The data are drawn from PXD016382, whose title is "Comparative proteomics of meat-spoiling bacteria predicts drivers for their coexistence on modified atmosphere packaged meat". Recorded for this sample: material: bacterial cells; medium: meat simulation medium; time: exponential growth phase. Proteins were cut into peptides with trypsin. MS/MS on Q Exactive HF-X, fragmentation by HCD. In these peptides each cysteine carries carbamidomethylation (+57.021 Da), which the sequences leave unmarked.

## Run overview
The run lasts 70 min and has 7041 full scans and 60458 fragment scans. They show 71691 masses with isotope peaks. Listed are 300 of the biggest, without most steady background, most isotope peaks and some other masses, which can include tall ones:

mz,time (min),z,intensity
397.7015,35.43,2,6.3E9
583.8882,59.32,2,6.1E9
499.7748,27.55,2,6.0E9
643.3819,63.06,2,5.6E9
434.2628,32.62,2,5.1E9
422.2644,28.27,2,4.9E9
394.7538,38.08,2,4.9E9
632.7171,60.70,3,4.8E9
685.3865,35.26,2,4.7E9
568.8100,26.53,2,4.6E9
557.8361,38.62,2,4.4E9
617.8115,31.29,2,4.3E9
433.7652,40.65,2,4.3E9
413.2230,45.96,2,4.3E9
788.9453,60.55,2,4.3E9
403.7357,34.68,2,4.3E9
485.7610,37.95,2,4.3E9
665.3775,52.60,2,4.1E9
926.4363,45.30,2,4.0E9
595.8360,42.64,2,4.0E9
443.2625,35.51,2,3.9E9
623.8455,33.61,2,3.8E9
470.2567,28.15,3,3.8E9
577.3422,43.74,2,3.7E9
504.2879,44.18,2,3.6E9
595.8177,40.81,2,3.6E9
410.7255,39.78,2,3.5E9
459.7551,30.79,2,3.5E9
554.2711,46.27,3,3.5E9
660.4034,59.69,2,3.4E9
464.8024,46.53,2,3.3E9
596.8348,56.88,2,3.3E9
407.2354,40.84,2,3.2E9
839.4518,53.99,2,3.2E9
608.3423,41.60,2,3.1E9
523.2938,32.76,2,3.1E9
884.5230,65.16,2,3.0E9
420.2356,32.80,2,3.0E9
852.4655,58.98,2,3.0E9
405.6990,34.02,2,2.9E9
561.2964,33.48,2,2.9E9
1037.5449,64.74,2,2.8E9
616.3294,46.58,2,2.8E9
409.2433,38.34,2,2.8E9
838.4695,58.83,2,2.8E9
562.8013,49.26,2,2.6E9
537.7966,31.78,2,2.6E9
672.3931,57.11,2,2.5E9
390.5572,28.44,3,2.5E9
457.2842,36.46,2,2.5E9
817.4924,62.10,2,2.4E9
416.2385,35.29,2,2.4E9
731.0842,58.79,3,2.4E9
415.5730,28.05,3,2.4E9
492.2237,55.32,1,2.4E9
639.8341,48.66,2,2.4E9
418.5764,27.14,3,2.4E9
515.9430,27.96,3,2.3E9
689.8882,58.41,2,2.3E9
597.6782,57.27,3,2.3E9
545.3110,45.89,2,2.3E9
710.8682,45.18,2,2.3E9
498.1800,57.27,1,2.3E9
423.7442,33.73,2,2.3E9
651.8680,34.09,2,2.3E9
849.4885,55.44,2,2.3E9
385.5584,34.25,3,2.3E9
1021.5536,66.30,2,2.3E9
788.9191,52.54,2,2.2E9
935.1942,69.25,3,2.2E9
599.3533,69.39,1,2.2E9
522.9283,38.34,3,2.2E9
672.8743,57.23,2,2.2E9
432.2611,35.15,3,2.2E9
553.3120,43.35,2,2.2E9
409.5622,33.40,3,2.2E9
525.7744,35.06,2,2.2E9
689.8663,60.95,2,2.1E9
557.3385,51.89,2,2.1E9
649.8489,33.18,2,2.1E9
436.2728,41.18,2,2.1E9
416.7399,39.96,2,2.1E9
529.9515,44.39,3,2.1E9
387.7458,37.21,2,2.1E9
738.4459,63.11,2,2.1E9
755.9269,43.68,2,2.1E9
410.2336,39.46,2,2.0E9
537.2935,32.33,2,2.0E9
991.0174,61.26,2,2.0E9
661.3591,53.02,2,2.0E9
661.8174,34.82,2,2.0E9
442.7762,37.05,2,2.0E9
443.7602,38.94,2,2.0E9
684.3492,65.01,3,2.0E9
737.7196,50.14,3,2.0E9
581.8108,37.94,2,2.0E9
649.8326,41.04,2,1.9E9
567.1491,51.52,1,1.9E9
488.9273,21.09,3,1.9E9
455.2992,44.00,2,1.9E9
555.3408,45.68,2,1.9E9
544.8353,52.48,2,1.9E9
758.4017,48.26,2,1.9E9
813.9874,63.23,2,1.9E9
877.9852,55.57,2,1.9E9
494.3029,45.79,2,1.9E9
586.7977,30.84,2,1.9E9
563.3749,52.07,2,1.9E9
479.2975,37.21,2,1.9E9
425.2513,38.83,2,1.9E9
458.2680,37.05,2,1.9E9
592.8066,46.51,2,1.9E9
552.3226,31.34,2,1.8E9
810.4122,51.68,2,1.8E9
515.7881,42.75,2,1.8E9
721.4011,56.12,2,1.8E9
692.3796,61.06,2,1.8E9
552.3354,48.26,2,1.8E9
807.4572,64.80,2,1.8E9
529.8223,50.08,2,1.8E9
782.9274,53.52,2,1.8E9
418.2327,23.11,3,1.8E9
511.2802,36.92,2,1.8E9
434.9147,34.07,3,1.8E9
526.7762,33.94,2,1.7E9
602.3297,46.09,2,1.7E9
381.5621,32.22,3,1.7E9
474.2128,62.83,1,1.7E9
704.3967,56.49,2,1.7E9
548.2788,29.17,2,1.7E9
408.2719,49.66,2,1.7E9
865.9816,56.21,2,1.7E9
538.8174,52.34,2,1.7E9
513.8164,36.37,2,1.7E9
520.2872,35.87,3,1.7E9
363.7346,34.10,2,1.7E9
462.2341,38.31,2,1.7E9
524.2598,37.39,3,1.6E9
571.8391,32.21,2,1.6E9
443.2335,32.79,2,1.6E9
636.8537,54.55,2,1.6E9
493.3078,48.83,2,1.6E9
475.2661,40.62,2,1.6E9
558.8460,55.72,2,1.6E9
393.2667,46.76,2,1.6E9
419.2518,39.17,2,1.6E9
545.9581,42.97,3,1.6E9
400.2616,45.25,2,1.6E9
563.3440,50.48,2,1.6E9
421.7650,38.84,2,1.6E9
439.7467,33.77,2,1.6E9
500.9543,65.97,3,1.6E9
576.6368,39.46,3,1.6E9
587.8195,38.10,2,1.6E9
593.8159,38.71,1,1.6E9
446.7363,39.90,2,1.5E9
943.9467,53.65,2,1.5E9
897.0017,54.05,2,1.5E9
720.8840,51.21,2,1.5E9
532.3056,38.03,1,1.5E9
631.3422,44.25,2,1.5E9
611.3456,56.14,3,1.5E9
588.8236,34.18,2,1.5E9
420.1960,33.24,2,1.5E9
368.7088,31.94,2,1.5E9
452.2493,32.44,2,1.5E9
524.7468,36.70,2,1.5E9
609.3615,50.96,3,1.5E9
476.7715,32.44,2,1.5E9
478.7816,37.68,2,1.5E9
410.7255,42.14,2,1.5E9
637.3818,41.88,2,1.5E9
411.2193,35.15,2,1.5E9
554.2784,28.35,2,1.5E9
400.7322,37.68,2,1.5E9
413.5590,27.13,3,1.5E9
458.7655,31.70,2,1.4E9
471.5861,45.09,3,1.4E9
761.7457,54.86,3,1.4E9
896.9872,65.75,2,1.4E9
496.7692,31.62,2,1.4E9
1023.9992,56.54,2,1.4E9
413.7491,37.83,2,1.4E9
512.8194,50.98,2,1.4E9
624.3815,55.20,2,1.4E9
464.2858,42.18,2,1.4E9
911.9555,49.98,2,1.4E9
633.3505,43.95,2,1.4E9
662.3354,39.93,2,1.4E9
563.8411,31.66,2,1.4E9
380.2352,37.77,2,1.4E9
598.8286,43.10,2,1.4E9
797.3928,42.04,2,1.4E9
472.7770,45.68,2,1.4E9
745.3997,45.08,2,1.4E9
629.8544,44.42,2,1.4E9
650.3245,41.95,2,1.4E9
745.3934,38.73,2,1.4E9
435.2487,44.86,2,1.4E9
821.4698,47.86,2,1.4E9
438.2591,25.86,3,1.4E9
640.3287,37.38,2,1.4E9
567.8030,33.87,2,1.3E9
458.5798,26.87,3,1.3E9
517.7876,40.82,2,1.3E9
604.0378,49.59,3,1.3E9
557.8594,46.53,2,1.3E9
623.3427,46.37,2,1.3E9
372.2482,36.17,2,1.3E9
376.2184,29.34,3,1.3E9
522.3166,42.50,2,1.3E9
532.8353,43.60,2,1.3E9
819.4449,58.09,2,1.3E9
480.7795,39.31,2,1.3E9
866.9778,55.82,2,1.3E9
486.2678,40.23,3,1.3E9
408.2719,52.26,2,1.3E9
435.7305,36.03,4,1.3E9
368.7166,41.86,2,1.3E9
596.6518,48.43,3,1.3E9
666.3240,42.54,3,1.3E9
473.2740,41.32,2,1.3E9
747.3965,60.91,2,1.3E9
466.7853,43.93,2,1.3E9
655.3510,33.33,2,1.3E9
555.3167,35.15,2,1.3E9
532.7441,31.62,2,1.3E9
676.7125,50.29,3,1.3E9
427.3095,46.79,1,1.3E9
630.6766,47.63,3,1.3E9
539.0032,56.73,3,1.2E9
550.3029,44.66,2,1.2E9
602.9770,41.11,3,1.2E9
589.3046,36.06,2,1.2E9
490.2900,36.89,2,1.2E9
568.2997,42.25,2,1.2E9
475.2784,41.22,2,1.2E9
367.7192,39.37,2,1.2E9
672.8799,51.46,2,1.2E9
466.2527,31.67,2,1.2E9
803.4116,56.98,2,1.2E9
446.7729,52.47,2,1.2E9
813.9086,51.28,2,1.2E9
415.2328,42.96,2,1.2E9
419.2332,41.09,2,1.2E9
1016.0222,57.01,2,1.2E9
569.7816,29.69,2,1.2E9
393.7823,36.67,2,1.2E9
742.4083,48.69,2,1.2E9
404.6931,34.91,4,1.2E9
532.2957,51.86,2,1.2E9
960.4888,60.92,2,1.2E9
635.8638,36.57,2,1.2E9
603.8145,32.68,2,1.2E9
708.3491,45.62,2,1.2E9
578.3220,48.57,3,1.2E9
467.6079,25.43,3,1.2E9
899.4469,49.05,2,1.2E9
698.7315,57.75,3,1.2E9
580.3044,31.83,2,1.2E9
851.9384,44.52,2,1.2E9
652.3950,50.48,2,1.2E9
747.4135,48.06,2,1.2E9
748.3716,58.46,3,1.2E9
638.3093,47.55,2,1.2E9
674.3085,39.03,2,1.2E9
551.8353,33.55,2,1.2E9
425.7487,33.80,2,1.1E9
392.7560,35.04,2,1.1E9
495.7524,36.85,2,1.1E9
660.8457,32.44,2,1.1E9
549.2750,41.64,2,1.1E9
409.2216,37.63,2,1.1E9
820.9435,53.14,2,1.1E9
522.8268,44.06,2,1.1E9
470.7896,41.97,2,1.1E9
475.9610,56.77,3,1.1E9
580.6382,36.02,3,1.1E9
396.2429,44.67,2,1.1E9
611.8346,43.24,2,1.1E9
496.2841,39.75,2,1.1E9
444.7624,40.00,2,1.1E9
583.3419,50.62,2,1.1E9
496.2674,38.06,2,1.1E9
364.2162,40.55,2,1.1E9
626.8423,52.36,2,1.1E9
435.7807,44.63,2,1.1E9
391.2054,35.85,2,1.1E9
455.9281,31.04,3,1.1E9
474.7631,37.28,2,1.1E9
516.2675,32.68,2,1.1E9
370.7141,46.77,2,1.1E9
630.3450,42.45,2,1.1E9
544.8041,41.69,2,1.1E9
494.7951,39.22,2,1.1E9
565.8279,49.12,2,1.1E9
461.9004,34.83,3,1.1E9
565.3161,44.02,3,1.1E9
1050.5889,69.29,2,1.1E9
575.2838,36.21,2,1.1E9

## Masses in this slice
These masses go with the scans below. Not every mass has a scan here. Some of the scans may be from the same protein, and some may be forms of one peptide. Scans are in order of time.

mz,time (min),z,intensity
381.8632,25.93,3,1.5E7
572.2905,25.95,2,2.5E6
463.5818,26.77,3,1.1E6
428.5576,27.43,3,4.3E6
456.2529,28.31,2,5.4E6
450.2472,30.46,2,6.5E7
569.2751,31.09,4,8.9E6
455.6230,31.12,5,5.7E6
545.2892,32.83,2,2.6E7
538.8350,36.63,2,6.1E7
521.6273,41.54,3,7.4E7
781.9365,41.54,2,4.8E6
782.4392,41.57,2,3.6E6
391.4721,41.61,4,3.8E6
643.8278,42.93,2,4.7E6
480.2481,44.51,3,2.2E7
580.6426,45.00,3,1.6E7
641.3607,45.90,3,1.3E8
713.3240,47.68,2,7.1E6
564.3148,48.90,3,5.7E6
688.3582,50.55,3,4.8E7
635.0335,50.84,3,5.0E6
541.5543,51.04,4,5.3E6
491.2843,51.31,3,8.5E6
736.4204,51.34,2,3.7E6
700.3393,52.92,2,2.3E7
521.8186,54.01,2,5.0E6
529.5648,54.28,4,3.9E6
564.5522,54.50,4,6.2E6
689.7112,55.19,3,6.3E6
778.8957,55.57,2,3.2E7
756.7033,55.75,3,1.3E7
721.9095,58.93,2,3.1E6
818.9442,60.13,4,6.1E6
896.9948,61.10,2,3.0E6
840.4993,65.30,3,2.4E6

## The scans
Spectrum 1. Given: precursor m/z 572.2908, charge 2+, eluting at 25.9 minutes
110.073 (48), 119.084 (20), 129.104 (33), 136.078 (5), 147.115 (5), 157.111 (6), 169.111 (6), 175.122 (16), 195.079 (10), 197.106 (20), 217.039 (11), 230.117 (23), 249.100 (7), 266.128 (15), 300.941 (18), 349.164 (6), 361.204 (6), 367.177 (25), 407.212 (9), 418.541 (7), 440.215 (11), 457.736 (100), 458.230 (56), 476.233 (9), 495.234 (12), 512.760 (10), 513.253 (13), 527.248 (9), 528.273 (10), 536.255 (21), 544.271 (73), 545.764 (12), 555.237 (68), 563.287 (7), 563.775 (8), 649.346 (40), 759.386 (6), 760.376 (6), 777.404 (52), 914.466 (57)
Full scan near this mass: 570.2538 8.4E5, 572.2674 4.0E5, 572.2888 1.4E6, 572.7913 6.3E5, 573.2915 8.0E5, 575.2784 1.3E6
Peptide call: TQHQIEMTR 99%
Assigned peaks:
ion	m/z
imm(H)	110.073
y1-H2O	157.111
y1	175.122
b2	230.117
internal QH	266.128
b3-H2O	349.164
b3	367.177
y3	407.212
y7^2+	457.736
b8-H2O^2+	476.233
b4	495.234
y8-H2O^2+	512.760
y8-NH3^2+	513.253
y4	536.255
precursor-H2O^2+	563.287
precursor-NH3^2+	563.775
y5	649.346
y6-H2O	759.386
y6-NH3	760.376
y6	777.404
y7	914.466

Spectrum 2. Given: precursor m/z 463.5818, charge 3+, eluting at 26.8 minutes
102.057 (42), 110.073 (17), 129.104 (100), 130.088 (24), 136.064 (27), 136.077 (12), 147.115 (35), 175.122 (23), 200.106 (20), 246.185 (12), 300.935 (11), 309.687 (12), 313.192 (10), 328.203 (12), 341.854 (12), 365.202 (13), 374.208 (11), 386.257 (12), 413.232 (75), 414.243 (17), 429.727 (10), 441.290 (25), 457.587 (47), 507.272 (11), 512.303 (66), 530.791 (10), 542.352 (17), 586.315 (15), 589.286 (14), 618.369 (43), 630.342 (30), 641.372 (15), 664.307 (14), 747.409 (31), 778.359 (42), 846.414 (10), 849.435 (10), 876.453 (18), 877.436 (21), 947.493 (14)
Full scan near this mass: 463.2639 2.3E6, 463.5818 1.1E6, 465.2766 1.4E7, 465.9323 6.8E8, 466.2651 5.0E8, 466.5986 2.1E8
Peptide call: TNRYENVVTHR 99%
Assigned peaks:
ion	m/z
imm(E)	102.057
imm(H)	110.073
imm(Y)	136.077
y1	175.122
internal NVV	313.192
y3	413.232
internal NVVT	414.243
y4	512.303
b6	778.359
a7	849.435
b7	877.436
Looks chimeric with: KAQIAEESDRLK (3+, m/z 463.26): y1 147.115, b3 328.203, b4 441.290, y5 618.369, b6 641.372, y6 747.409, y7 876.453, y8 947.493

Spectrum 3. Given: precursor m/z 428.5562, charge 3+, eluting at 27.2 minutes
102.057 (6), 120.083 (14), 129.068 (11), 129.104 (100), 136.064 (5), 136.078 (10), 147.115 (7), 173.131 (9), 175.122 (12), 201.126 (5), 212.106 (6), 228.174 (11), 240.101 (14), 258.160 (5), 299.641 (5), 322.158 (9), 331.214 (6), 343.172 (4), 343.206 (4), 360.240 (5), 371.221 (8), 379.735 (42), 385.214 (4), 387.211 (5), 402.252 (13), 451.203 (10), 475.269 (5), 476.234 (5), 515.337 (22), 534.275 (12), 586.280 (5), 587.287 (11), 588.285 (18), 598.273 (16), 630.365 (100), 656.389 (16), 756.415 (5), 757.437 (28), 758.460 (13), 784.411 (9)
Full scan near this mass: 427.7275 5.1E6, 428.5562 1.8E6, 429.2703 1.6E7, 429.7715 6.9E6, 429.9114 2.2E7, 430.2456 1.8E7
Peptide call: KGFPESYDGKR 90%
Assigned peaks:
ion	m/z
imm(F)	120.083
imm(Y)	136.078
y1	175.122
y3-NH3	343.206
y3	360.240
y4	475.269
y8^2+	476.234

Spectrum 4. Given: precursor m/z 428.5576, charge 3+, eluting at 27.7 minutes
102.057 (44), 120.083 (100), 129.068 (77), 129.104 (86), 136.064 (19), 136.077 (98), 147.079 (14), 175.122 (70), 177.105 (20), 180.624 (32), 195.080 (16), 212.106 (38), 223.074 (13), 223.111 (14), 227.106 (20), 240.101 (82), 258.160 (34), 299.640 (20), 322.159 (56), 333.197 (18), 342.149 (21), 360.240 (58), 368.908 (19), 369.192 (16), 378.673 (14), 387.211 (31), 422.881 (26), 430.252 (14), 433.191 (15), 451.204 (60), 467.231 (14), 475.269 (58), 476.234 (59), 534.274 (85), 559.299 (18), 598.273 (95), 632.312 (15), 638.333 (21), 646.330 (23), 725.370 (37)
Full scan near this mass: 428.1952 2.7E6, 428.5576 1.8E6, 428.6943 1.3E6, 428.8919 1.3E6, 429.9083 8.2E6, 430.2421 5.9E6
Same precursor as scan 3 and at about the same time. Shared peaks include that scan's y1, y3, y4 and y8^2+.
Peptide call: KGFPESYDGKR 99%
Assigned peaks:
ion	m/z
imm(E)	102.057
imm(F)	120.083
imm(Y)	136.077
y1	175.122
y3^2+	180.624
b3	333.197
y3	360.240
precursor-NH3^3+	422.881
b4	430.252
y8-H2O^2+	467.231
y4	475.269
y8^2+	476.234
b5	559.299
y5	638.333
b6	646.330
y6	725.370

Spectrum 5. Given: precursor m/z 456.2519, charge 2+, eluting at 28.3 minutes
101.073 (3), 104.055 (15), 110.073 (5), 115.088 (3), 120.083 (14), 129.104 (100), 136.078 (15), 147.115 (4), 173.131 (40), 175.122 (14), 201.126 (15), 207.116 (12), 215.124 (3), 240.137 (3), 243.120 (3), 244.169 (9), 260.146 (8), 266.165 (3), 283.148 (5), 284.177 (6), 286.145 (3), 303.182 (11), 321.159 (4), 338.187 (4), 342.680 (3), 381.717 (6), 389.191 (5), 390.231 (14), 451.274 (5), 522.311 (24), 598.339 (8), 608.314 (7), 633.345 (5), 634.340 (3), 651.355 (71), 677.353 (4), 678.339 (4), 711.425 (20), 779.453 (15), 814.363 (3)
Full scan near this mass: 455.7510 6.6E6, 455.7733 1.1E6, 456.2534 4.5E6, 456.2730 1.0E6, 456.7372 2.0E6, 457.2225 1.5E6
Peptide call: MKEALYR as its M+1 isotope 99%
Assigned peaks:
ion	m/z
imm(M)	104.055
imm(Y)	136.078
y1	175.122
b2-NH3	243.120
b2	260.146
y2-NH3	321.159
y2	338.187
y6-NH3^2+	381.717
b3	389.191
y6^2+	390.231
y3	451.274
y4	522.311
y5-H2O	633.345
y5	651.355
y6	779.453

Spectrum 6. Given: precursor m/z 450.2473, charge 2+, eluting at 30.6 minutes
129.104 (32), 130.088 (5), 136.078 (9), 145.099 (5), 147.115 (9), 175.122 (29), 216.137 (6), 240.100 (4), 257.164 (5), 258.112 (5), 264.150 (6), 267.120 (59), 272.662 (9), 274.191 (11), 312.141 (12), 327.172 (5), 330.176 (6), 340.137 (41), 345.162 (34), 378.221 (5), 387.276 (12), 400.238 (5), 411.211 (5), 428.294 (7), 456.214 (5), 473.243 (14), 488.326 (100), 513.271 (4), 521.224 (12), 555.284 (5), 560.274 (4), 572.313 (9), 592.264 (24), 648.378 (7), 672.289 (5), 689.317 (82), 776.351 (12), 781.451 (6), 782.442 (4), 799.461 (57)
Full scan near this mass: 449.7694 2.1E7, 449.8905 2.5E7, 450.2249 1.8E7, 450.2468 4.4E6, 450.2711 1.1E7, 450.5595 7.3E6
Peptide call: SGPHIFNK 60%
Assigned peaks:
ion	m/z
y1-NH3	130.088
y1	147.115
y6^2+	378.221

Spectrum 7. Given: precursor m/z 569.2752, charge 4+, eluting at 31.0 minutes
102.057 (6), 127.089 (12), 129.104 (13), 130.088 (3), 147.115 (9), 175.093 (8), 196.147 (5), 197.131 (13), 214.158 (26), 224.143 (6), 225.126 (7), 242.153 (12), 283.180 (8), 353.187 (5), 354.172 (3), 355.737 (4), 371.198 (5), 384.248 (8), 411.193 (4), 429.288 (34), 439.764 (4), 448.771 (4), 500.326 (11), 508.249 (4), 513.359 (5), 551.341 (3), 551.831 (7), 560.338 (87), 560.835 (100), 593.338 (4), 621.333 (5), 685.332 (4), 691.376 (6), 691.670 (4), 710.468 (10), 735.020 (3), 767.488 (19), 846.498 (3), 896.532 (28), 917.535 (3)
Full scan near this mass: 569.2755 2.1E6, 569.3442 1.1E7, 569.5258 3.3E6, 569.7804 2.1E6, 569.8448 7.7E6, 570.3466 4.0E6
Peptide call: AMEDHENSEEGKAGFEPLRK 90%
Assigned peaks:
ion	m/z
imm(E)	102.057
y1-H2O	129.104
y1-NH3	130.088
y1	147.115
a2	175.093
y4	513.359
y10^2+	551.831
y19^3+	735.020
y7	846.498
y8	917.535
Looks chimeric with: QIEGPLAPGKK (2+, m/z 569.34): b2 242.153, b3 371.198, y4 429.288, y5 500.326, y7 710.468, y8 767.488, y9 896.532

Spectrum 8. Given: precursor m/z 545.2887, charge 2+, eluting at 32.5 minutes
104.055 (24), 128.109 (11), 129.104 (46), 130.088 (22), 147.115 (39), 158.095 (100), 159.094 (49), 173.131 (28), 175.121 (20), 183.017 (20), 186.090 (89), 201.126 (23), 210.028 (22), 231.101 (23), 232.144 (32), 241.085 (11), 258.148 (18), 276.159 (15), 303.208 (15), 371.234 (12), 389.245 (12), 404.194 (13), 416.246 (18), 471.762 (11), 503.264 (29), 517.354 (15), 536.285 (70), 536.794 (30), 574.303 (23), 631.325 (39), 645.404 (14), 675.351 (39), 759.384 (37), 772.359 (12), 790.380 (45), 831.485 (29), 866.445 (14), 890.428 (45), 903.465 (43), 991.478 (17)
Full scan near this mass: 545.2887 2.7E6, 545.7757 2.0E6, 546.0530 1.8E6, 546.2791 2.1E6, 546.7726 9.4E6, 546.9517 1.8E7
Peptide call: EEWQKLEK 95%
Assigned peaks:
ion	m/z
y1-H2O	129.104
y1-NH3	130.088
y1	147.115
imm(W)	159.094
a2	231.101
b2-H2O	241.085
y2-H2O	258.148
y2	276.159
y3-H2O	371.234
y3	389.245
y6^2+	416.246
y7-H2O^2+	471.762
precursor-H2O^2+	536.285
y5	645.404
y6	831.485

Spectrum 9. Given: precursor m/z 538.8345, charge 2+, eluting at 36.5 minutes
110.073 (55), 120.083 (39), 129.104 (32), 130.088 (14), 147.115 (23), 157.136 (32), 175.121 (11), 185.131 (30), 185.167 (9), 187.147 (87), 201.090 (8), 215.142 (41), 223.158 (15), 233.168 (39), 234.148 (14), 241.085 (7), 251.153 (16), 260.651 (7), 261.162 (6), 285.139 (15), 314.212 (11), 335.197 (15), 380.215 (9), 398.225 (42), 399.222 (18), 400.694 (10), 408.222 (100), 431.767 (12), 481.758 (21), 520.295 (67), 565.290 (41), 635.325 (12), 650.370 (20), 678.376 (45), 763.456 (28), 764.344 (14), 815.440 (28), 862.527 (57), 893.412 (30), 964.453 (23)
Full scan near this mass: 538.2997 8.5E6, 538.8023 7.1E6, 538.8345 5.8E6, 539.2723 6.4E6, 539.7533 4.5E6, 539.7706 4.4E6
Peptide call: TIVLYRPSK 99%
Assigned peaks:
ion	m/z
y1-H2O	129.104
y1-NH3	130.088
y1	147.115
a2	187.147
b2	215.142
y2	234.148
b3	314.212
y7^2+	431.767
y5	650.370
y6	763.456
y7	862.527
Looks chimeric with: LFHITETSK (2+, m/z 538.30): b2 261.162, y3 335.197, b3 398.225, y5 565.290, y6 678.376, y7 815.440

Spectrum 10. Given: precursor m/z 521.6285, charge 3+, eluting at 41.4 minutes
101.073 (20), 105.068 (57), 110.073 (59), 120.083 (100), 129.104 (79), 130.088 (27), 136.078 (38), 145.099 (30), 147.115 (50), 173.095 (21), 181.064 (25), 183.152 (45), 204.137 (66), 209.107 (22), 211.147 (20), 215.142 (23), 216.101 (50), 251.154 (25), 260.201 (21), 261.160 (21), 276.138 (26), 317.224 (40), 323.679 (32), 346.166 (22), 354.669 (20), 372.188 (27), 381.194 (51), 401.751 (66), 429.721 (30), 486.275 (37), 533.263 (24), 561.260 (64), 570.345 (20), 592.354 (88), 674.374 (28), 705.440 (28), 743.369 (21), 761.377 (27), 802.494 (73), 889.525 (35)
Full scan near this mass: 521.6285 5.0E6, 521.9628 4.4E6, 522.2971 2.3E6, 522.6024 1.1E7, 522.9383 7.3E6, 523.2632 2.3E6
Peptide call: SQAHHISPIFQIGK 99%
Assigned peaks:
ion	m/z
imm(Q)	101.073
imm(H)	110.073
imm(F)	120.083
y1-H2O	129.104
y1-NH3	130.088
y1	147.115
internal PI-CO	183.152
y2	204.137
internal AH	209.107
internal PI	211.147
b2	216.101
internal HI	251.154
internal FQ	276.138
y3	317.224
internal AHH	346.166
b7-H2O^2+	372.188
b7^2+	381.194
y7^2+	401.751
b8^2+	429.721
internal PIFQ	486.275
a5	533.263
b5	561.260
y10^2+	570.345
y5	592.354
y6	705.440
b7-H2O	743.369
b7	761.377
y7	802.494
y8	889.525

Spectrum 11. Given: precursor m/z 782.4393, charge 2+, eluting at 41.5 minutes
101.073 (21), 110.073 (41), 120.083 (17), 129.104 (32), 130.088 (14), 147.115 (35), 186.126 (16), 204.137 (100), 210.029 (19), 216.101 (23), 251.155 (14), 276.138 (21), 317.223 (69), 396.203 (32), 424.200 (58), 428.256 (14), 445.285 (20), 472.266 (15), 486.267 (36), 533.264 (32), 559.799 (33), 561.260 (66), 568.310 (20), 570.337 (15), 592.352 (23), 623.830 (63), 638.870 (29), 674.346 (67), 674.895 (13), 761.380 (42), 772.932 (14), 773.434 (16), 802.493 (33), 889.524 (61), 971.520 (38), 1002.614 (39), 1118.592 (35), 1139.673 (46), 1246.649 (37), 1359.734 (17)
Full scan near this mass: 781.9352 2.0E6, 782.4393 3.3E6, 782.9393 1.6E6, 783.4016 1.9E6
Peptide call: SQAHHISPIFQIGK as its M+1 isotope 99%
Assigned peaks:
ion	m/z
imm(Q)	101.073
imm(H)	110.073
imm(F)	120.083
y1-H2O	129.104
y1-NH3	130.088
y1	147.115
y2-H2O	186.126
y2	204.137
b2	216.101
internal HI	251.155
internal FQ	276.138
y3	317.223
a4	396.203
b4	424.200
y4-NH3	428.256
y4	445.285
b9^2+	486.267
a5	533.264
b10^2+	559.799
b5	561.260
y10^2+	570.337
y5	592.352
b11^2+	623.830
y11^2+	638.870
b6	674.346
b7	761.380
precursor-H2O^2+	772.932
precursor-H2O^2+ 13C	773.434
y7	802.493
y8	889.524
b9	971.520
y9	1002.614
b10	1118.592
y10	1139.673
b11	1246.649
b12	1359.734

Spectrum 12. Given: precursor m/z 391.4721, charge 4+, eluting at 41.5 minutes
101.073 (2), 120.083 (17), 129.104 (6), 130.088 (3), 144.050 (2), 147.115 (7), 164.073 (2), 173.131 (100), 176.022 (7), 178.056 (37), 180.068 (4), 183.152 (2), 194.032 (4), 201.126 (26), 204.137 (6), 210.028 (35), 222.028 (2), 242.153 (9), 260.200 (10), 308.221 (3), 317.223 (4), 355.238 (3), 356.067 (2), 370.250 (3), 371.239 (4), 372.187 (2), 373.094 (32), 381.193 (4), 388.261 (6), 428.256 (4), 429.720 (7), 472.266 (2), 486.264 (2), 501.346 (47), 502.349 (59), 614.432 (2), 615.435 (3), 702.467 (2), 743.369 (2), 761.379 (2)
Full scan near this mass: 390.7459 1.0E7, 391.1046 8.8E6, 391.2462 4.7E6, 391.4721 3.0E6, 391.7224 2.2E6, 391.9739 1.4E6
Same neutral mass as scan 10, in a different charge state and at about the same time. Shared peaks include scan 10's b7, b7^2+, b8^2+, y1, y2 and y3.
Peptide call: SQAHHISPIFQIGK 90%
Assigned peaks:
ion	m/z
imm(Q)	101.073
imm(F)	120.083
y1-H2O	129.104
y1-NH3	130.088
y1	147.115
y2	204.137
y3	317.223
b7-H2O^2+	372.187
b7^2+	381.193
y4-NH3	428.256
b8^2+	429.720
b9^2+	486.264
b7-H2O	743.369
b7	761.379

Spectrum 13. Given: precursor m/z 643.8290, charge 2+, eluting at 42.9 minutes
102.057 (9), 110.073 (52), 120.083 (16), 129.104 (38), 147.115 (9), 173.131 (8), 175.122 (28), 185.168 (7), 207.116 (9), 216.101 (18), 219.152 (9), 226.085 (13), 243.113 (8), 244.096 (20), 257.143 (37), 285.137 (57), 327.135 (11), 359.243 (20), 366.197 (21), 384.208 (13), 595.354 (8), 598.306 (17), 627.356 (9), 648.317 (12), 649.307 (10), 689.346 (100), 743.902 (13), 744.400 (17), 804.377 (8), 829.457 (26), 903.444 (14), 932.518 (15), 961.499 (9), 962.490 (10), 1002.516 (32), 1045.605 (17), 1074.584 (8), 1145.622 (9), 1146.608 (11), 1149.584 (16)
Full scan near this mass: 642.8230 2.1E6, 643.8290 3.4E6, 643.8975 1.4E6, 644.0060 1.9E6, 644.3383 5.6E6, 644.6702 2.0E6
Peptide call: HFVVDPGSSWR 99%
Assigned peaks:
ion	m/z
imm(H)	110.073
imm(F)	120.083
y1	175.122
a2	257.143
b2	285.137
b3-H2O	366.197
b3	384.208
b5	598.306
y6	689.346
y7	804.377
y8	903.444
y9	1002.516
y10	1149.584
Looks chimeric with: NETVGNAVALANKPNFDR (3+, m/z 644.00): b2 244.096, y5 648.317, y8 961.499, y9 1074.584, y10 1145.622

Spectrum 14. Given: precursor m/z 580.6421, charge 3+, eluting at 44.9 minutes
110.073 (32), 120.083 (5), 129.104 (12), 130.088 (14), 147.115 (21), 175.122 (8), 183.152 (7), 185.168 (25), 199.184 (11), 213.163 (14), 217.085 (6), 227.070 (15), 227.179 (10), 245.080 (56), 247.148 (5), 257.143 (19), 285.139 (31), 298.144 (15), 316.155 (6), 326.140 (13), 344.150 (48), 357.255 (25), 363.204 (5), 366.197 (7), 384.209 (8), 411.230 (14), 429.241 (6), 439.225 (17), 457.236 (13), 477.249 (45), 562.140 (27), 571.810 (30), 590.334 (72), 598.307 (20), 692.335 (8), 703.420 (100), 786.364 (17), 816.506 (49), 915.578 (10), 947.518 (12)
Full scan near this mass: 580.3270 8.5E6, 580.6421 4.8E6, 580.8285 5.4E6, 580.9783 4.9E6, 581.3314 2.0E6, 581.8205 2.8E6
Relative to scan 13, the neutral mass is about 453.26 Da heavier. The peaks in common include scan 13's b2, b3 and b5.
Peptide call: HFVVDPGSSWRDPIK 90%
Assigned peaks:
ion	m/z
imm(H)	110.073
imm(F)	120.083
y1-H2O	129.104
y1-NH3	130.088
y1	147.115
a2	257.143
b2	285.139
y3	357.255
b3-H2O	366.197
b3	384.209
internal VVDP	411.230
y10^2+	571.810
b5	598.307
b12^2+	692.335
Looks chimeric with: EDVILINTSR (2+, m/z 580.33): y1 175.122, b2 245.080, b3 344.150, y3 363.204, b4 457.236, y4 477.249, y5 590.334, y6 703.420, y7 816.506, y8 915.578

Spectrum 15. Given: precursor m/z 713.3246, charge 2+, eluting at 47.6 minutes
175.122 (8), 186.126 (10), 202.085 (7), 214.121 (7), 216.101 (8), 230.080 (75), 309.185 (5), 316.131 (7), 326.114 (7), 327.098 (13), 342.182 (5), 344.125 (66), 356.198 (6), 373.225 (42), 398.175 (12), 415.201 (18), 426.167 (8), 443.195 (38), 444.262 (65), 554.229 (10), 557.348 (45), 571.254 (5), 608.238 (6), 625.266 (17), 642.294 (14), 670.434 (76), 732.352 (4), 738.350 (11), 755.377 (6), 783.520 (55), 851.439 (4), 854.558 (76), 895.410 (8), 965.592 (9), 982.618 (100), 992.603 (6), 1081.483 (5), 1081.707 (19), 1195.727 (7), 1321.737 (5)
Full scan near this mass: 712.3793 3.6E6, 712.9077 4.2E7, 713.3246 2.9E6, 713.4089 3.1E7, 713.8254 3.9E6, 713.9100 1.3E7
Peptide call: NTEWYDQWQR 90%
Assigned peaks:
ion	m/z
y1	175.122
b2	216.101
y5	732.352
y6	895.410
Looks chimeric with: NDNVQAIIIAPTR (2+, m/z 712.91): b2 230.080, b3 344.125, y3 373.225, b4 443.195, y4 444.262, y5 557.348, b5 571.254, b6 642.294, y6 670.434, b7 755.377, y7 783.520, y8 854.558, y9 982.618, y11 1195.727

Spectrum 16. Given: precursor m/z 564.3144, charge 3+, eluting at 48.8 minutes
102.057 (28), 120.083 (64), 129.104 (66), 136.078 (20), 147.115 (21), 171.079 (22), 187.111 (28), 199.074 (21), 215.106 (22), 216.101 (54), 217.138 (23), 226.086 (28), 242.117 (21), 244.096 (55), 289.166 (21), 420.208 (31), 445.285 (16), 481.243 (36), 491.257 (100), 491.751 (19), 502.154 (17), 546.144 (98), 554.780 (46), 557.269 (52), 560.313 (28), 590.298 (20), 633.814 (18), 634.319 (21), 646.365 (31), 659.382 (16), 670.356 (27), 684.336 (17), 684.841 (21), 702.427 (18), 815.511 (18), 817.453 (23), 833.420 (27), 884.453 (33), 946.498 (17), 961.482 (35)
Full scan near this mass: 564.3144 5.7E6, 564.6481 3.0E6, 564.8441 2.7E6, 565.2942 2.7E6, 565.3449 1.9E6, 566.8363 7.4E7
Peptide call: FKVGDVVEGTVDGIQK 90%
Assigned peaks:
ion	m/z
imm(E)	102.057
imm(F)	120.083
y1-H2O	129.104
y1	147.115
y4	445.285
y5	560.313
b6	646.365
y6	659.382
y8	817.453
y9	946.498

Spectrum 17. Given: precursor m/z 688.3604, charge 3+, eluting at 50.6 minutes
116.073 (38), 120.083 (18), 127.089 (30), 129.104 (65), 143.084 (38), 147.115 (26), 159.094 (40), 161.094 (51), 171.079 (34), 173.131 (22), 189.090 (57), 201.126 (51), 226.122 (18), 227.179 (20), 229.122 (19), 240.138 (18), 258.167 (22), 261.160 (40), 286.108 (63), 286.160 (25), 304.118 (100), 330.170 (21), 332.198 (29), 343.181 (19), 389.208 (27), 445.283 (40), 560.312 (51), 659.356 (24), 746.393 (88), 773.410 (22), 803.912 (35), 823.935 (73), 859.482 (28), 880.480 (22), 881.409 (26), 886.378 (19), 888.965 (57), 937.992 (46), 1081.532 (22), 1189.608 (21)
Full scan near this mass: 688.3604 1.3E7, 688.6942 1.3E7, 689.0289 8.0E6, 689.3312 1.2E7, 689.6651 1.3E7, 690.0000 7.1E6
Peptide call: VWGITTGTDDERITAAIDK as its M+1 isotope 60%
Assigned peaks:
ion	m/z
y1-H2O	129.104
y1	147.115
imm(W)	159.094
a2	258.167
b2	286.160
b3	343.181
y15^2+	803.912
y17^2+	888.965

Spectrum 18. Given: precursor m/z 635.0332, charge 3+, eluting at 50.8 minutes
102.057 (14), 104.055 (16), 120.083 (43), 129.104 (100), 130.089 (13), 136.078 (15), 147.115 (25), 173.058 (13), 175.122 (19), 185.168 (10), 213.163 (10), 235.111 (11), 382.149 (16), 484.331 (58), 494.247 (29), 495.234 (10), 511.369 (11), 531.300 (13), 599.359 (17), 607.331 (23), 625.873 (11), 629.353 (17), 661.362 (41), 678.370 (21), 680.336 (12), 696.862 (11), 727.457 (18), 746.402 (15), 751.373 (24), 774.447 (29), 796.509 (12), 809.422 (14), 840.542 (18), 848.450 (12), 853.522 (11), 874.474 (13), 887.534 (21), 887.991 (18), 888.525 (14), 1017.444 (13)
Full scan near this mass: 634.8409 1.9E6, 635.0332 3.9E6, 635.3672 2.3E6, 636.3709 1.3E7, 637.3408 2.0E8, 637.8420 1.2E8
Peptide call: KGLIVIGDLDKAEGFAEK 90%
Assigned peaks:
ion	m/z
imm(E)	102.057
imm(F)	120.083
y1-H2O	129.104
y1-NH3	130.089
y1	147.115
b5	511.369
precursor-NH3^3+	629.353
y6	680.336
y13^2+	696.862
y14^2+	746.402
y7	751.373
b8	796.509
y17^2+	887.991
Looks chimeric with: FSM(+15.99)LLSELNAK (2+, m/z 634.84): b2 235.111, b3 382.149, b4 495.234, y6 661.362, y7 774.447, y8 887.534

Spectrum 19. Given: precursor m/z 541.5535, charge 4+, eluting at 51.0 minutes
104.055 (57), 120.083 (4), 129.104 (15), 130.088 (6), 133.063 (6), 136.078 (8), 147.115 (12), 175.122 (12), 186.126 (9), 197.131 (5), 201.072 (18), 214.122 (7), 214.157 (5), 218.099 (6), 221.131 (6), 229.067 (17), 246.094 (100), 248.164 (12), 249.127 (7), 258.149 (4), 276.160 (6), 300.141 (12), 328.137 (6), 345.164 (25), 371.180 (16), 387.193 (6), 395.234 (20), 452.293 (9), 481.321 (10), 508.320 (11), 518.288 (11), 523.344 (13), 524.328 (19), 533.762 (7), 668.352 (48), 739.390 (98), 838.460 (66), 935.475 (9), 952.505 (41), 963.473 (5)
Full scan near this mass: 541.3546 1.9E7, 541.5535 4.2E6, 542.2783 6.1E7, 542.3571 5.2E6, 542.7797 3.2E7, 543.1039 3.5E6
Peptide call: QIKVPIYSHLSYDVLEEK as its M+2 isotope 50%
Assigned peaks:
ion	m/z
y1-NH3	130.088
imm(Y)	136.078
y1	147.115
a2	214.157
y2-H2O	258.149
y2	276.160
y3-H2O	387.193
b4-NH3	452.293
y4	518.288

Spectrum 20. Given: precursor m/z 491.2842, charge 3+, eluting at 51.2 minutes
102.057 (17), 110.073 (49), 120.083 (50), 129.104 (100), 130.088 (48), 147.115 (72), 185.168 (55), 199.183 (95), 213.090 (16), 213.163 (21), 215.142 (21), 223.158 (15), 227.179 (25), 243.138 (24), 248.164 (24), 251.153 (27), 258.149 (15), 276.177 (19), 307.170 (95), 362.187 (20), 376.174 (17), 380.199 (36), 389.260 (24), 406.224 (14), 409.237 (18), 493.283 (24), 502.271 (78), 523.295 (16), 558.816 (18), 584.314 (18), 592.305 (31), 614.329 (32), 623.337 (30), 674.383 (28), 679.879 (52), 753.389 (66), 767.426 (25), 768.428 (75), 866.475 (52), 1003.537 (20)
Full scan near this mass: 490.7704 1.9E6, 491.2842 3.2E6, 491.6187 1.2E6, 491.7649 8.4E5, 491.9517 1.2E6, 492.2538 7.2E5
Peptide call: LLEIHITEFQTK 99%
Assigned peaks:
ion	m/z
imm(E)	102.057
imm(H)	110.073
imm(F)	120.083
y1-H2O	129.104
y1-NH3	130.088
y1	147.115
a2	199.183
internal IT	215.142
internal IH-CO	223.158
b2	227.179
internal LE	243.138
y2	248.164
internal IH	251.153
internal EIH-H2O	362.187
internal EIH	380.199
internal LEIH	493.283
y8^2+	502.271
y4	523.295
y9^2+	558.816
y10-H2O^2+	614.329
y10^2+	623.337
y11^2+	679.879
y6	753.389
y7	866.475
y8	1003.537

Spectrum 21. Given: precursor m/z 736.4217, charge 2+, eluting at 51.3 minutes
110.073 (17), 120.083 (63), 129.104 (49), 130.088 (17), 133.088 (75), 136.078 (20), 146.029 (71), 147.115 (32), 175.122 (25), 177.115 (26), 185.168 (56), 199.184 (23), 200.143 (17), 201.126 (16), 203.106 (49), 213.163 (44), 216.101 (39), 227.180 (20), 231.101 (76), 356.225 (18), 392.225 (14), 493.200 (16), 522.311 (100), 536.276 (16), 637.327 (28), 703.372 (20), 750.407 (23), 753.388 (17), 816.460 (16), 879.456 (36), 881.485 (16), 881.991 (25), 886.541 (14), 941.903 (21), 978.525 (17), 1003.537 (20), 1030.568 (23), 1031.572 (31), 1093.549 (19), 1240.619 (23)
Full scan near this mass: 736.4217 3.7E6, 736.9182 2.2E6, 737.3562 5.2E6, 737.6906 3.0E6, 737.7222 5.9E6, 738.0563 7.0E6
Same neutral mass as scan 20, in a different charge state and at about the same time. Shared peaks include scan 20's b2, y1, y6 and y8.
Peptide call: LLEIHITEFQTK 90%
Assigned peaks:
ion	m/z
imm(H)	110.073
imm(F)	120.083
y1-H2O	129.104
y1-NH3	130.088
y1	147.115
a2	199.184
b2	227.180
b3	356.225
y6	753.388
y8	1003.537

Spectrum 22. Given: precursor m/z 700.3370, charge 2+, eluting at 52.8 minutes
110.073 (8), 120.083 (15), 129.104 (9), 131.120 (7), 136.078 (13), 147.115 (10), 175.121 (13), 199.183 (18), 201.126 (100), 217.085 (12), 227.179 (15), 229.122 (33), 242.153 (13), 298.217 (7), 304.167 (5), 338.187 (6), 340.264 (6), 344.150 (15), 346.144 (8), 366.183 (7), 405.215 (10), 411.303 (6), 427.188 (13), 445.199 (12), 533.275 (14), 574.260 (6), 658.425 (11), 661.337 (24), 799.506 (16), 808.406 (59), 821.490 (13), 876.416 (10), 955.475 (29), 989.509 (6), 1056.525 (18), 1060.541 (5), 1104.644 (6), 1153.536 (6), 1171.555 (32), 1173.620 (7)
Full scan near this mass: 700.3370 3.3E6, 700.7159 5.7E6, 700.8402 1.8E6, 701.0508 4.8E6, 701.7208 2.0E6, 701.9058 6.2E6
Peptide call: DIDTFFQQTER 99%
Assigned peaks:
ion	m/z
imm(F)	120.083
y1	175.121
a2	201.126
internal DT	217.085
b2	229.122
y2	304.167
b3	344.150
y3	405.215
b4-H2O	427.188
b4	445.199
y4	533.275
b5-H2O	574.260
y5	661.337
y6	808.406
y7	955.475
y8	1056.525
y9-H2O	1153.536
y9	1171.555

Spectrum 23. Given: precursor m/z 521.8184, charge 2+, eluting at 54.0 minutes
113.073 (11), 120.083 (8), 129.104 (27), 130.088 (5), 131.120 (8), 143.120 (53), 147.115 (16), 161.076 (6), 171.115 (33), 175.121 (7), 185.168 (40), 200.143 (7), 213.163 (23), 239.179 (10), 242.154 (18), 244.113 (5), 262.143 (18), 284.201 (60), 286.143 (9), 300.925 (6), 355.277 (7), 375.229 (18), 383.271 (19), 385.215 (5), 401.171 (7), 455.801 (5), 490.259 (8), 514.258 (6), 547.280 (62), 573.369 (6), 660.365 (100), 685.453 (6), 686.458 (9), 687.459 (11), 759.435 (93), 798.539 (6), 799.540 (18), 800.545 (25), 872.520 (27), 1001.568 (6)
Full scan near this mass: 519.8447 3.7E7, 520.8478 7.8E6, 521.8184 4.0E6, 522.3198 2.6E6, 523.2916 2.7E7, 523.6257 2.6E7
Peptide call: GLIVIGDLDK 99%
Assigned peaks:
ion	m/z
y1-H2O	129.104
y1-NH3	130.088
a2	143.120
y1	147.115
b2	171.115
internal IV-CO	185.168
internal IV	213.163
y2	262.143
b3	284.201
internal IGD	286.143
a4	355.277
y3	375.229
b4	383.271
internal VIGD	385.215
internal GDLD	401.171
y4	490.259
y5	547.280
y6	660.365
y7	759.435
y8	872.520

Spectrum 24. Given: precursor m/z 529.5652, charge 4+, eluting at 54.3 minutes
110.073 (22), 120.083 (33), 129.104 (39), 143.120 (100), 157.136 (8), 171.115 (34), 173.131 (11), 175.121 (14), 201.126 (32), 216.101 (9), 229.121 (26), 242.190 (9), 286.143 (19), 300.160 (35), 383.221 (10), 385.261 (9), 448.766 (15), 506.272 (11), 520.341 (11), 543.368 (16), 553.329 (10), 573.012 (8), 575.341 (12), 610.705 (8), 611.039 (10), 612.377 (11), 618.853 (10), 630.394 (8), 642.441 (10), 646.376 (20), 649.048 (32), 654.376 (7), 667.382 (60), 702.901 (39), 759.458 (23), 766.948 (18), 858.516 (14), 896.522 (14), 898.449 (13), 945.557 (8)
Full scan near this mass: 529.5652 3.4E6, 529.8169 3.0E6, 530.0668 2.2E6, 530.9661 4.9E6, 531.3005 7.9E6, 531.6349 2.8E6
Peptide call: AVDLALKAPSGPVHLNFPLR 99%
Assigned peaks:
ion	m/z
imm(H)	110.073
imm(F)	120.083
a2	143.120
b2	171.115
y1	175.121
internal DL-CO	201.126
internal DL	229.121
internal LK	242.190
b3	286.143
internal DLA	300.160
y3	385.261
y7^2+	448.766
y16^3+	573.012
y10^2+	575.341
y17^3+	610.705
y17^3+ 13C	611.039
y11^2+	618.853
y5	646.376
y18^3+	649.048
y12^2+	667.382
y13^2+	702.901
y6	759.458
y14^2+	766.948
y7	896.522

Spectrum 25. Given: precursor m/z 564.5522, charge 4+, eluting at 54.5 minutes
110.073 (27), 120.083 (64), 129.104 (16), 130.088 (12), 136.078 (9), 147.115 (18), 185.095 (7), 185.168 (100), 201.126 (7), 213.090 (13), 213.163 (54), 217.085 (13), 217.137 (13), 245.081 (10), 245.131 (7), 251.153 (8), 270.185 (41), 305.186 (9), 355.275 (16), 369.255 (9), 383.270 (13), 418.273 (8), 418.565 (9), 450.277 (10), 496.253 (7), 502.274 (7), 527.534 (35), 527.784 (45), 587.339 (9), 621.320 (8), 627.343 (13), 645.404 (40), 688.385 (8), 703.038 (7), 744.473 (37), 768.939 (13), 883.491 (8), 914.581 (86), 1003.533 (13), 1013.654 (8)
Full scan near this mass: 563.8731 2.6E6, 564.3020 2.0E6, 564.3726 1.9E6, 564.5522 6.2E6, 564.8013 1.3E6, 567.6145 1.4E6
Peptide call: FPDETQGLIHISEVTHGFVK as its M+1 isotope 99%
Assigned peaks:
ion	m/z
imm(H)	110.073
imm(F)	120.083
y1-H2O	129.104
y1-NH3	130.088
y1	147.115
a2	217.137
b2	245.131
y11^3+	418.565
y4	450.277
y9^2+	502.274
y19^4+	527.534
y19^4+ 13C	527.784
y5	587.339
b17^3+	621.320
y11^2+	627.343
y6	688.385
y19^3+	703.038
y14^2+	768.939
y16^2+	883.491
y9	1003.533

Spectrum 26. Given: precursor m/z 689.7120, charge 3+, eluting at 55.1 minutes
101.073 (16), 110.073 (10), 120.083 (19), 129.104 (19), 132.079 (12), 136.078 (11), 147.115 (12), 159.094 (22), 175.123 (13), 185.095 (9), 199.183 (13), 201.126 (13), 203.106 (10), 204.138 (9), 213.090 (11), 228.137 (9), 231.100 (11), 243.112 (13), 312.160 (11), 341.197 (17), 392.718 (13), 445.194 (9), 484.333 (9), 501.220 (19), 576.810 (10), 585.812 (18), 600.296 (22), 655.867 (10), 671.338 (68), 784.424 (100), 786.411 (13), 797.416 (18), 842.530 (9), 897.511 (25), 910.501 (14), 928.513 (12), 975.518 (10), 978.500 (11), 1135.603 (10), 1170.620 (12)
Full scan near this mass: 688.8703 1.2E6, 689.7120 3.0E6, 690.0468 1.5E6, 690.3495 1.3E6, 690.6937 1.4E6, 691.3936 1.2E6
Peptide call: ETVEKDLLNQIIAVCHGK 99%
Assigned peaks:
ion	m/z
imm(Q)	101.073
imm(H)	110.073
y1-H2O	129.104
y1	147.115
internal TV	201.126
a2	203.106
y2	204.138
b2-H2O	213.090
internal LN	228.137
b2	231.100
internal NQ	243.112
b3-H2O	312.160
y3	341.197
y7^2+	392.718
b10-H2O^2+	576.810
b10^2+	585.812
y5	600.296
y6	671.338
y7	784.424
b7-H2O	797.416
y8	897.511
b8-H2O	910.501
b8	928.513
b10	1170.620

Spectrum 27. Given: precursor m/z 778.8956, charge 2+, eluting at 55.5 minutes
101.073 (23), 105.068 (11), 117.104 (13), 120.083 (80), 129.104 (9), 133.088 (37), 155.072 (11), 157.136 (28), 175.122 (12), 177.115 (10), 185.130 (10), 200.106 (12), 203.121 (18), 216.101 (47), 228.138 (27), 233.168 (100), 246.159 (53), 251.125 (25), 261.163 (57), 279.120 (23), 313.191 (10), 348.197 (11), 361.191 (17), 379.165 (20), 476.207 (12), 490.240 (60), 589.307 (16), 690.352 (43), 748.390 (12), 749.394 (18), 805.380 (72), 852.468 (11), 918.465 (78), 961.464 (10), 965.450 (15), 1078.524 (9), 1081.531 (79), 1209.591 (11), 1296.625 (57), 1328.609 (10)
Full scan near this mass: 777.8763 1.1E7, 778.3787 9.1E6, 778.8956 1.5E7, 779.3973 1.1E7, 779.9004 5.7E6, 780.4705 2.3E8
Peptide call: FLSQYLDTLDDAR 99%
Assigned peaks:
ion	m/z
imm(Q)	101.073
imm(F)	120.083
y1	175.122
internal SQ	216.101
a2	233.168
y2	246.159
b2	261.163
b3	348.197
y3	361.191
internal SQY	379.165
y5	589.307
y6	690.352
y7	805.380
y8	918.465
y9	1081.531
y10	1209.591
y11	1296.625

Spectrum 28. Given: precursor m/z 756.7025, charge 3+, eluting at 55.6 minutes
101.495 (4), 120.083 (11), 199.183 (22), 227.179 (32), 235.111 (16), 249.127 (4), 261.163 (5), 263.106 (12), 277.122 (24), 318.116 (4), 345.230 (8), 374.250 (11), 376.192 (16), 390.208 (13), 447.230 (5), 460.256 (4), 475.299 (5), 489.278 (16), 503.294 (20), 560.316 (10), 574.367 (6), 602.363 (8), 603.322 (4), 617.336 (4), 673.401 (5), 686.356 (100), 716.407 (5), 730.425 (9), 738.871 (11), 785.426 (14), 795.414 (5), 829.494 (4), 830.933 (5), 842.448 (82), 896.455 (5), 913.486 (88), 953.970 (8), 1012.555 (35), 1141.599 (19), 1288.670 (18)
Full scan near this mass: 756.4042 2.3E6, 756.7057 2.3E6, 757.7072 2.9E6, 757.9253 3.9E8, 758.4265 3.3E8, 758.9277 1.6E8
Peptide call: DFVDMALPEDRPEMLQYAK 90%
Assigned peaks:
ion	m/z
imm(F)	120.083
a2	235.111
b2	263.106
y12^2+	738.871
y13^2+	795.414
y14^2+	830.933
y15^2+	896.455
y16^2+	953.970

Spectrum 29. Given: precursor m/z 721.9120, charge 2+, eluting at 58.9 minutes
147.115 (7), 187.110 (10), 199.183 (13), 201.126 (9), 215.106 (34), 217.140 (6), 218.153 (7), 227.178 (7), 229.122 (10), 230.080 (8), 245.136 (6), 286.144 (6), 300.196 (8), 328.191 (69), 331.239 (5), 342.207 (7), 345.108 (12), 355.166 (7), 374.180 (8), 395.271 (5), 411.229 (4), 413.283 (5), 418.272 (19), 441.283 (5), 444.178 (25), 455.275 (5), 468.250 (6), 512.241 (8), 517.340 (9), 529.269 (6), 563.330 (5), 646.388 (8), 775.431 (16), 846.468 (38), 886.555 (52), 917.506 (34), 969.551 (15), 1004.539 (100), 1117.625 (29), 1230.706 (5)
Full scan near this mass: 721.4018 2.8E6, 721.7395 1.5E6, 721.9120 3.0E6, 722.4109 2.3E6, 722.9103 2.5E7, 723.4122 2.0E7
Peptide call: VDNDIPIIMLTAK 98%
Assigned peaks:
ion	m/z
y1	147.115
a2	187.110
y2-NH3	201.126
b2	215.106
y2	218.153
internal DND	345.108
b4	444.178
internal PIIM	455.275
y5	563.330
y8	886.555
Looks chimeric with: VDLLSAAEEVSLAK (2+, m/z 722.91): b3 328.191, y3 331.239, y4 418.272, y5 517.340, y6 646.388, y7 775.431, y8 846.468, y9 917.506, y10 1004.539, y11 1117.625, y12 1230.706

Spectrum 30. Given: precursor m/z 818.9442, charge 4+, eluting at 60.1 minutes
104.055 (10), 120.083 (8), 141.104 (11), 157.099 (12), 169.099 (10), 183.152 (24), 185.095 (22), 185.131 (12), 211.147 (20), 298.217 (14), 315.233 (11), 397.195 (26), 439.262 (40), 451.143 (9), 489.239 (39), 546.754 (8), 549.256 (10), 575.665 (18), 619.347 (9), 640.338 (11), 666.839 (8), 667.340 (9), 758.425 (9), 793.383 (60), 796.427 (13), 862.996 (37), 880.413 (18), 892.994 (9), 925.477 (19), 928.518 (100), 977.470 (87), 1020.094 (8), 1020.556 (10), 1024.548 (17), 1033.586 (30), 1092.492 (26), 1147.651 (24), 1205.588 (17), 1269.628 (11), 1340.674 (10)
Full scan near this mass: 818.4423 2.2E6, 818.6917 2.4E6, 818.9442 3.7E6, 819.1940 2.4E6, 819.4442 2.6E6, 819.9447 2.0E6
Peptide call: APSGPVHLNFPLRQPLMPILDPSPFSGEEK as its M+2 isotope 90%
Assigned peaks:
ion	m/z
imm(M)	104.055
imm(F)	120.083
a2	141.104
internal PS-CO	157.099
b2	169.099
internal PL-CO	183.152
internal PS	185.095
internal PL	211.147
y7^2+	397.195
internal PILD	439.262
y9^2+	489.239
y10^2+	546.754
y5	549.256
b16^3+	575.665
b17^3+	619.347
y7	793.383
b16^2+	862.996
y8	880.413
b17^2+	928.518
y9	977.470
b19^2+	1033.586
y10	1092.492
b21^2+	1147.651
y11	1205.588

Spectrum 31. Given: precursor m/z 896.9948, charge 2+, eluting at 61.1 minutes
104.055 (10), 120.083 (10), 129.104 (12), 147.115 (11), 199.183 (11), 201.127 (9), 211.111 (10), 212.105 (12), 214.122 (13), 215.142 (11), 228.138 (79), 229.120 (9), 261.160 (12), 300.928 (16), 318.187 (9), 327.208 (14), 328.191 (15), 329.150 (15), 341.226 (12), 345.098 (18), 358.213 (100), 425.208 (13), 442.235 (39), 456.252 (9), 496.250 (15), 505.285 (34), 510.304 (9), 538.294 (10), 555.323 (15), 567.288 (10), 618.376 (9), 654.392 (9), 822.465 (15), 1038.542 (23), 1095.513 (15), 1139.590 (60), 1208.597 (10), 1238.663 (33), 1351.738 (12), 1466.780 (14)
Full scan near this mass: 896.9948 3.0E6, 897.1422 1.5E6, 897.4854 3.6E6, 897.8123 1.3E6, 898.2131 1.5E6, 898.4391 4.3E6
Peptide call: LNVDLVTTDGFLFPNK 99%
Assigned peaks:
ion	m/z
imm(F)	120.083
y1-H2O	129.104
y1	147.115
internal VT	201.127
b2-NH3	211.111
internal PN	212.105
internal NV	214.122
b2	228.138
internal DL	229.120
y2	261.160
internal GFL	318.187
b3	327.208
internal VDL	328.191
internal NVD	329.150
y3	358.213
b4-NH3	425.208
b4	442.235
y4	505.285
b5-NH3	538.294
b5	555.323
y5	618.376
b6	654.392
y7	822.465
y9	1038.542
y10	1139.590
y11	1238.663
y12	1351.738
y13	1466.780

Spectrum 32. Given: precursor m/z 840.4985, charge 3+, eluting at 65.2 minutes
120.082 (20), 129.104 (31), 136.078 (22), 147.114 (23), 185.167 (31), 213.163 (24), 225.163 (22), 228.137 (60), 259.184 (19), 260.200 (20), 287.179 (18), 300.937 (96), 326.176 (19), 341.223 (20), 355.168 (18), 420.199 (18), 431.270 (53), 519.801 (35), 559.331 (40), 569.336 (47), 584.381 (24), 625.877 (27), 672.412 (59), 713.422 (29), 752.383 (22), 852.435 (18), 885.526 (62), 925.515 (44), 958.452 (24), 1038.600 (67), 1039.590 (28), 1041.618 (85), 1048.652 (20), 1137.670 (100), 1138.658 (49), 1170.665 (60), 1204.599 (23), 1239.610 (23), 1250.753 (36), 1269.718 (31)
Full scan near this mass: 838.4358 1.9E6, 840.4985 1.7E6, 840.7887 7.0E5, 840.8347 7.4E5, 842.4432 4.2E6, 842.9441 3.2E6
Peptide call: KQTLIEPDIVIVEGVNVLQGNLK 99%
Assigned peaks:
ion	m/z
b2-H2O^2+	120.082
y1-H2O	129.104
y1	147.114
internal IV-CO	185.167
internal IV	213.163
internal NL	228.137
y2	260.200
internal PDI	326.176
internal VLQ	341.223
y4	431.270
b9^2+	519.801
y5	559.331
b10^2+	569.336
b5	584.381
b11^2+	625.877
y6	672.412
b6	713.422
y8	885.526
b8	925.515
b9	1038.600
y10	1041.618
b10	1137.670
y11	1170.665
b11	1250.753
y12	1269.718

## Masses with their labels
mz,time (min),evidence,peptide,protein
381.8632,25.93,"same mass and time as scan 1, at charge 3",TQHQIEMTR,menD
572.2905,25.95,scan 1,TQHQIEMTR,menD
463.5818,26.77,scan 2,TNRYENVVTHR,menD
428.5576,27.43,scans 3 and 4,KGFPESYDGKR,coaA
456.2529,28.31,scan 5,MKEALYR as its M+1 isotope,coaA
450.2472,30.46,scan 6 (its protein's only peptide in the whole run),SGPHIFNK (uncertain),"30S ribosomal protein S9 (A0A2X0QFT7), if the peptide is right (rests on one peptide)"
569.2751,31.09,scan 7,AMEDHENSEEGKAGFEPLRK,Putative RNA degradation protein putative phosphorylase or nucleotidyl transferase (A0A1D2KG50)
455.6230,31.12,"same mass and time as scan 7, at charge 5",AMEDHENSEEGKAGFEPLRK,Putative RNA degradation protein putative phosphorylase or nucleotidyl transferase (A0A1D2KG50)
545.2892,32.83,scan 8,EEWQKLEK,coaA
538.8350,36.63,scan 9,TIVLYRPSK,yqeI
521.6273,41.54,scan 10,SQAHHISPIFQIGK,yqeI
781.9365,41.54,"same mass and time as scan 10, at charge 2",SQAHHISPIFQIGK,yqeI
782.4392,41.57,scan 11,SQAHHISPIFQIGK as its M+1 isotope,yqeI
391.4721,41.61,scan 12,SQAHHISPIFQIGK,yqeI
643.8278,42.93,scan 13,HFVVDPGSSWR,menD
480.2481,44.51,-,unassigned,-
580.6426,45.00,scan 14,HFVVDPGSSWRDPIK,menD
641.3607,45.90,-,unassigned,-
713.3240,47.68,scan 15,NTEWYDQWQR,menD
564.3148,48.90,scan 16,FKVGDVVEGTVDGIQK,Putative RNA degradation protein putative phosphorylase or nucleotidyl transferase (A0A1D2KG50)
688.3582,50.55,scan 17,VWGITTGTDDERITAAIDK as its M+1 isotope (uncertain),"NADH-dependent alcohol dehydrogenase (A0A1D2LK50), if the peptide is right"
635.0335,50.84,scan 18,KGLIVIGDLDKAEGFAEK,menD
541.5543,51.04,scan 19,QIKVPIYSHLSYDVLEEK as its M+2 isotope (only a guess),"coaA, if the peptide is right"
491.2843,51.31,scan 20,LLEIHITEFQTK,coaA
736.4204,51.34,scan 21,LLEIHITEFQTK,coaA
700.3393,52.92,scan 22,DIDTFFQQTER,menD
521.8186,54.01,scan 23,GLIVIGDLDK,menD
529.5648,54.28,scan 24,AVDLALKAPSGPVHLNFPLR,menD
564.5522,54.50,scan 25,FPDETQGLIHISEVTHGFVK as its M+1 isotope,Putative RNA degradation protein putative phosphorylase or nucleotidyl transferase (A0A1D2KG50)
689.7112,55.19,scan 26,ETVEKDLLNQIIAVCHGK,menD
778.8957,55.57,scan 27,FLSQYLDTLDDAR,menD
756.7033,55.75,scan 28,DFVDMALPEDRPEMLQYAK,menD
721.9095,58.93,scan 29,VDNDIPIIMLTAK,Heme response regulator HssR (A0A1D2K8M2)
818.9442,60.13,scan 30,APSGPVHLNFPLRQPLMPILDPSPFSGEEK as its M+2 isotope,menD
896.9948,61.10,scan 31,LNVDLVTTDGFLFPNK,coaA
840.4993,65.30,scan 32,KQTLIEPDIVIVEGVNVLQGNLK,coaA

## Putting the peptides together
- Scans 1, 2, 13, 14, 15, 18, 22, 23, 24, 26, 27, 28 and 30: 13 peptides of 2-succinyl-5-enolpyruvyl-6-hydroxy-3-cyclohexene-1-carboxylate synthase (menD, A0A1D2LSD9). These scans cover residues 2-10, 133-151, 157-193, 204-239, 302-329, 356-365, 413-423 and 556-566 of its 581 residues.
- Scans 3, 4, 5, 8, 20, 21, 31 and 32: 6 peptides of Pantothenate kinase (coaA, A0A1D2KVT5). These scans cover residues 1-7, 12-19, 55-66, 113-128, 139-149 and 181-203 of its 305 residues. Scan 19 may belong here too.
- Scans 7, 16 and 25: 3 peptides of Putative RNA degradation protein putative phosphorylase or nucleotidyl transferase (BTBSAS_220002, A0A1D2KG50). These scans cover residues 4-19, 26-45 and 77-96 of its 113 residues.
- Scans 9, 10, 11 and 12: 2 peptides of 50S RNA-binding protein (yqeI, A0A1D2LFP2). These scans cover residues 12-25 and 80-88 of its 97 residues.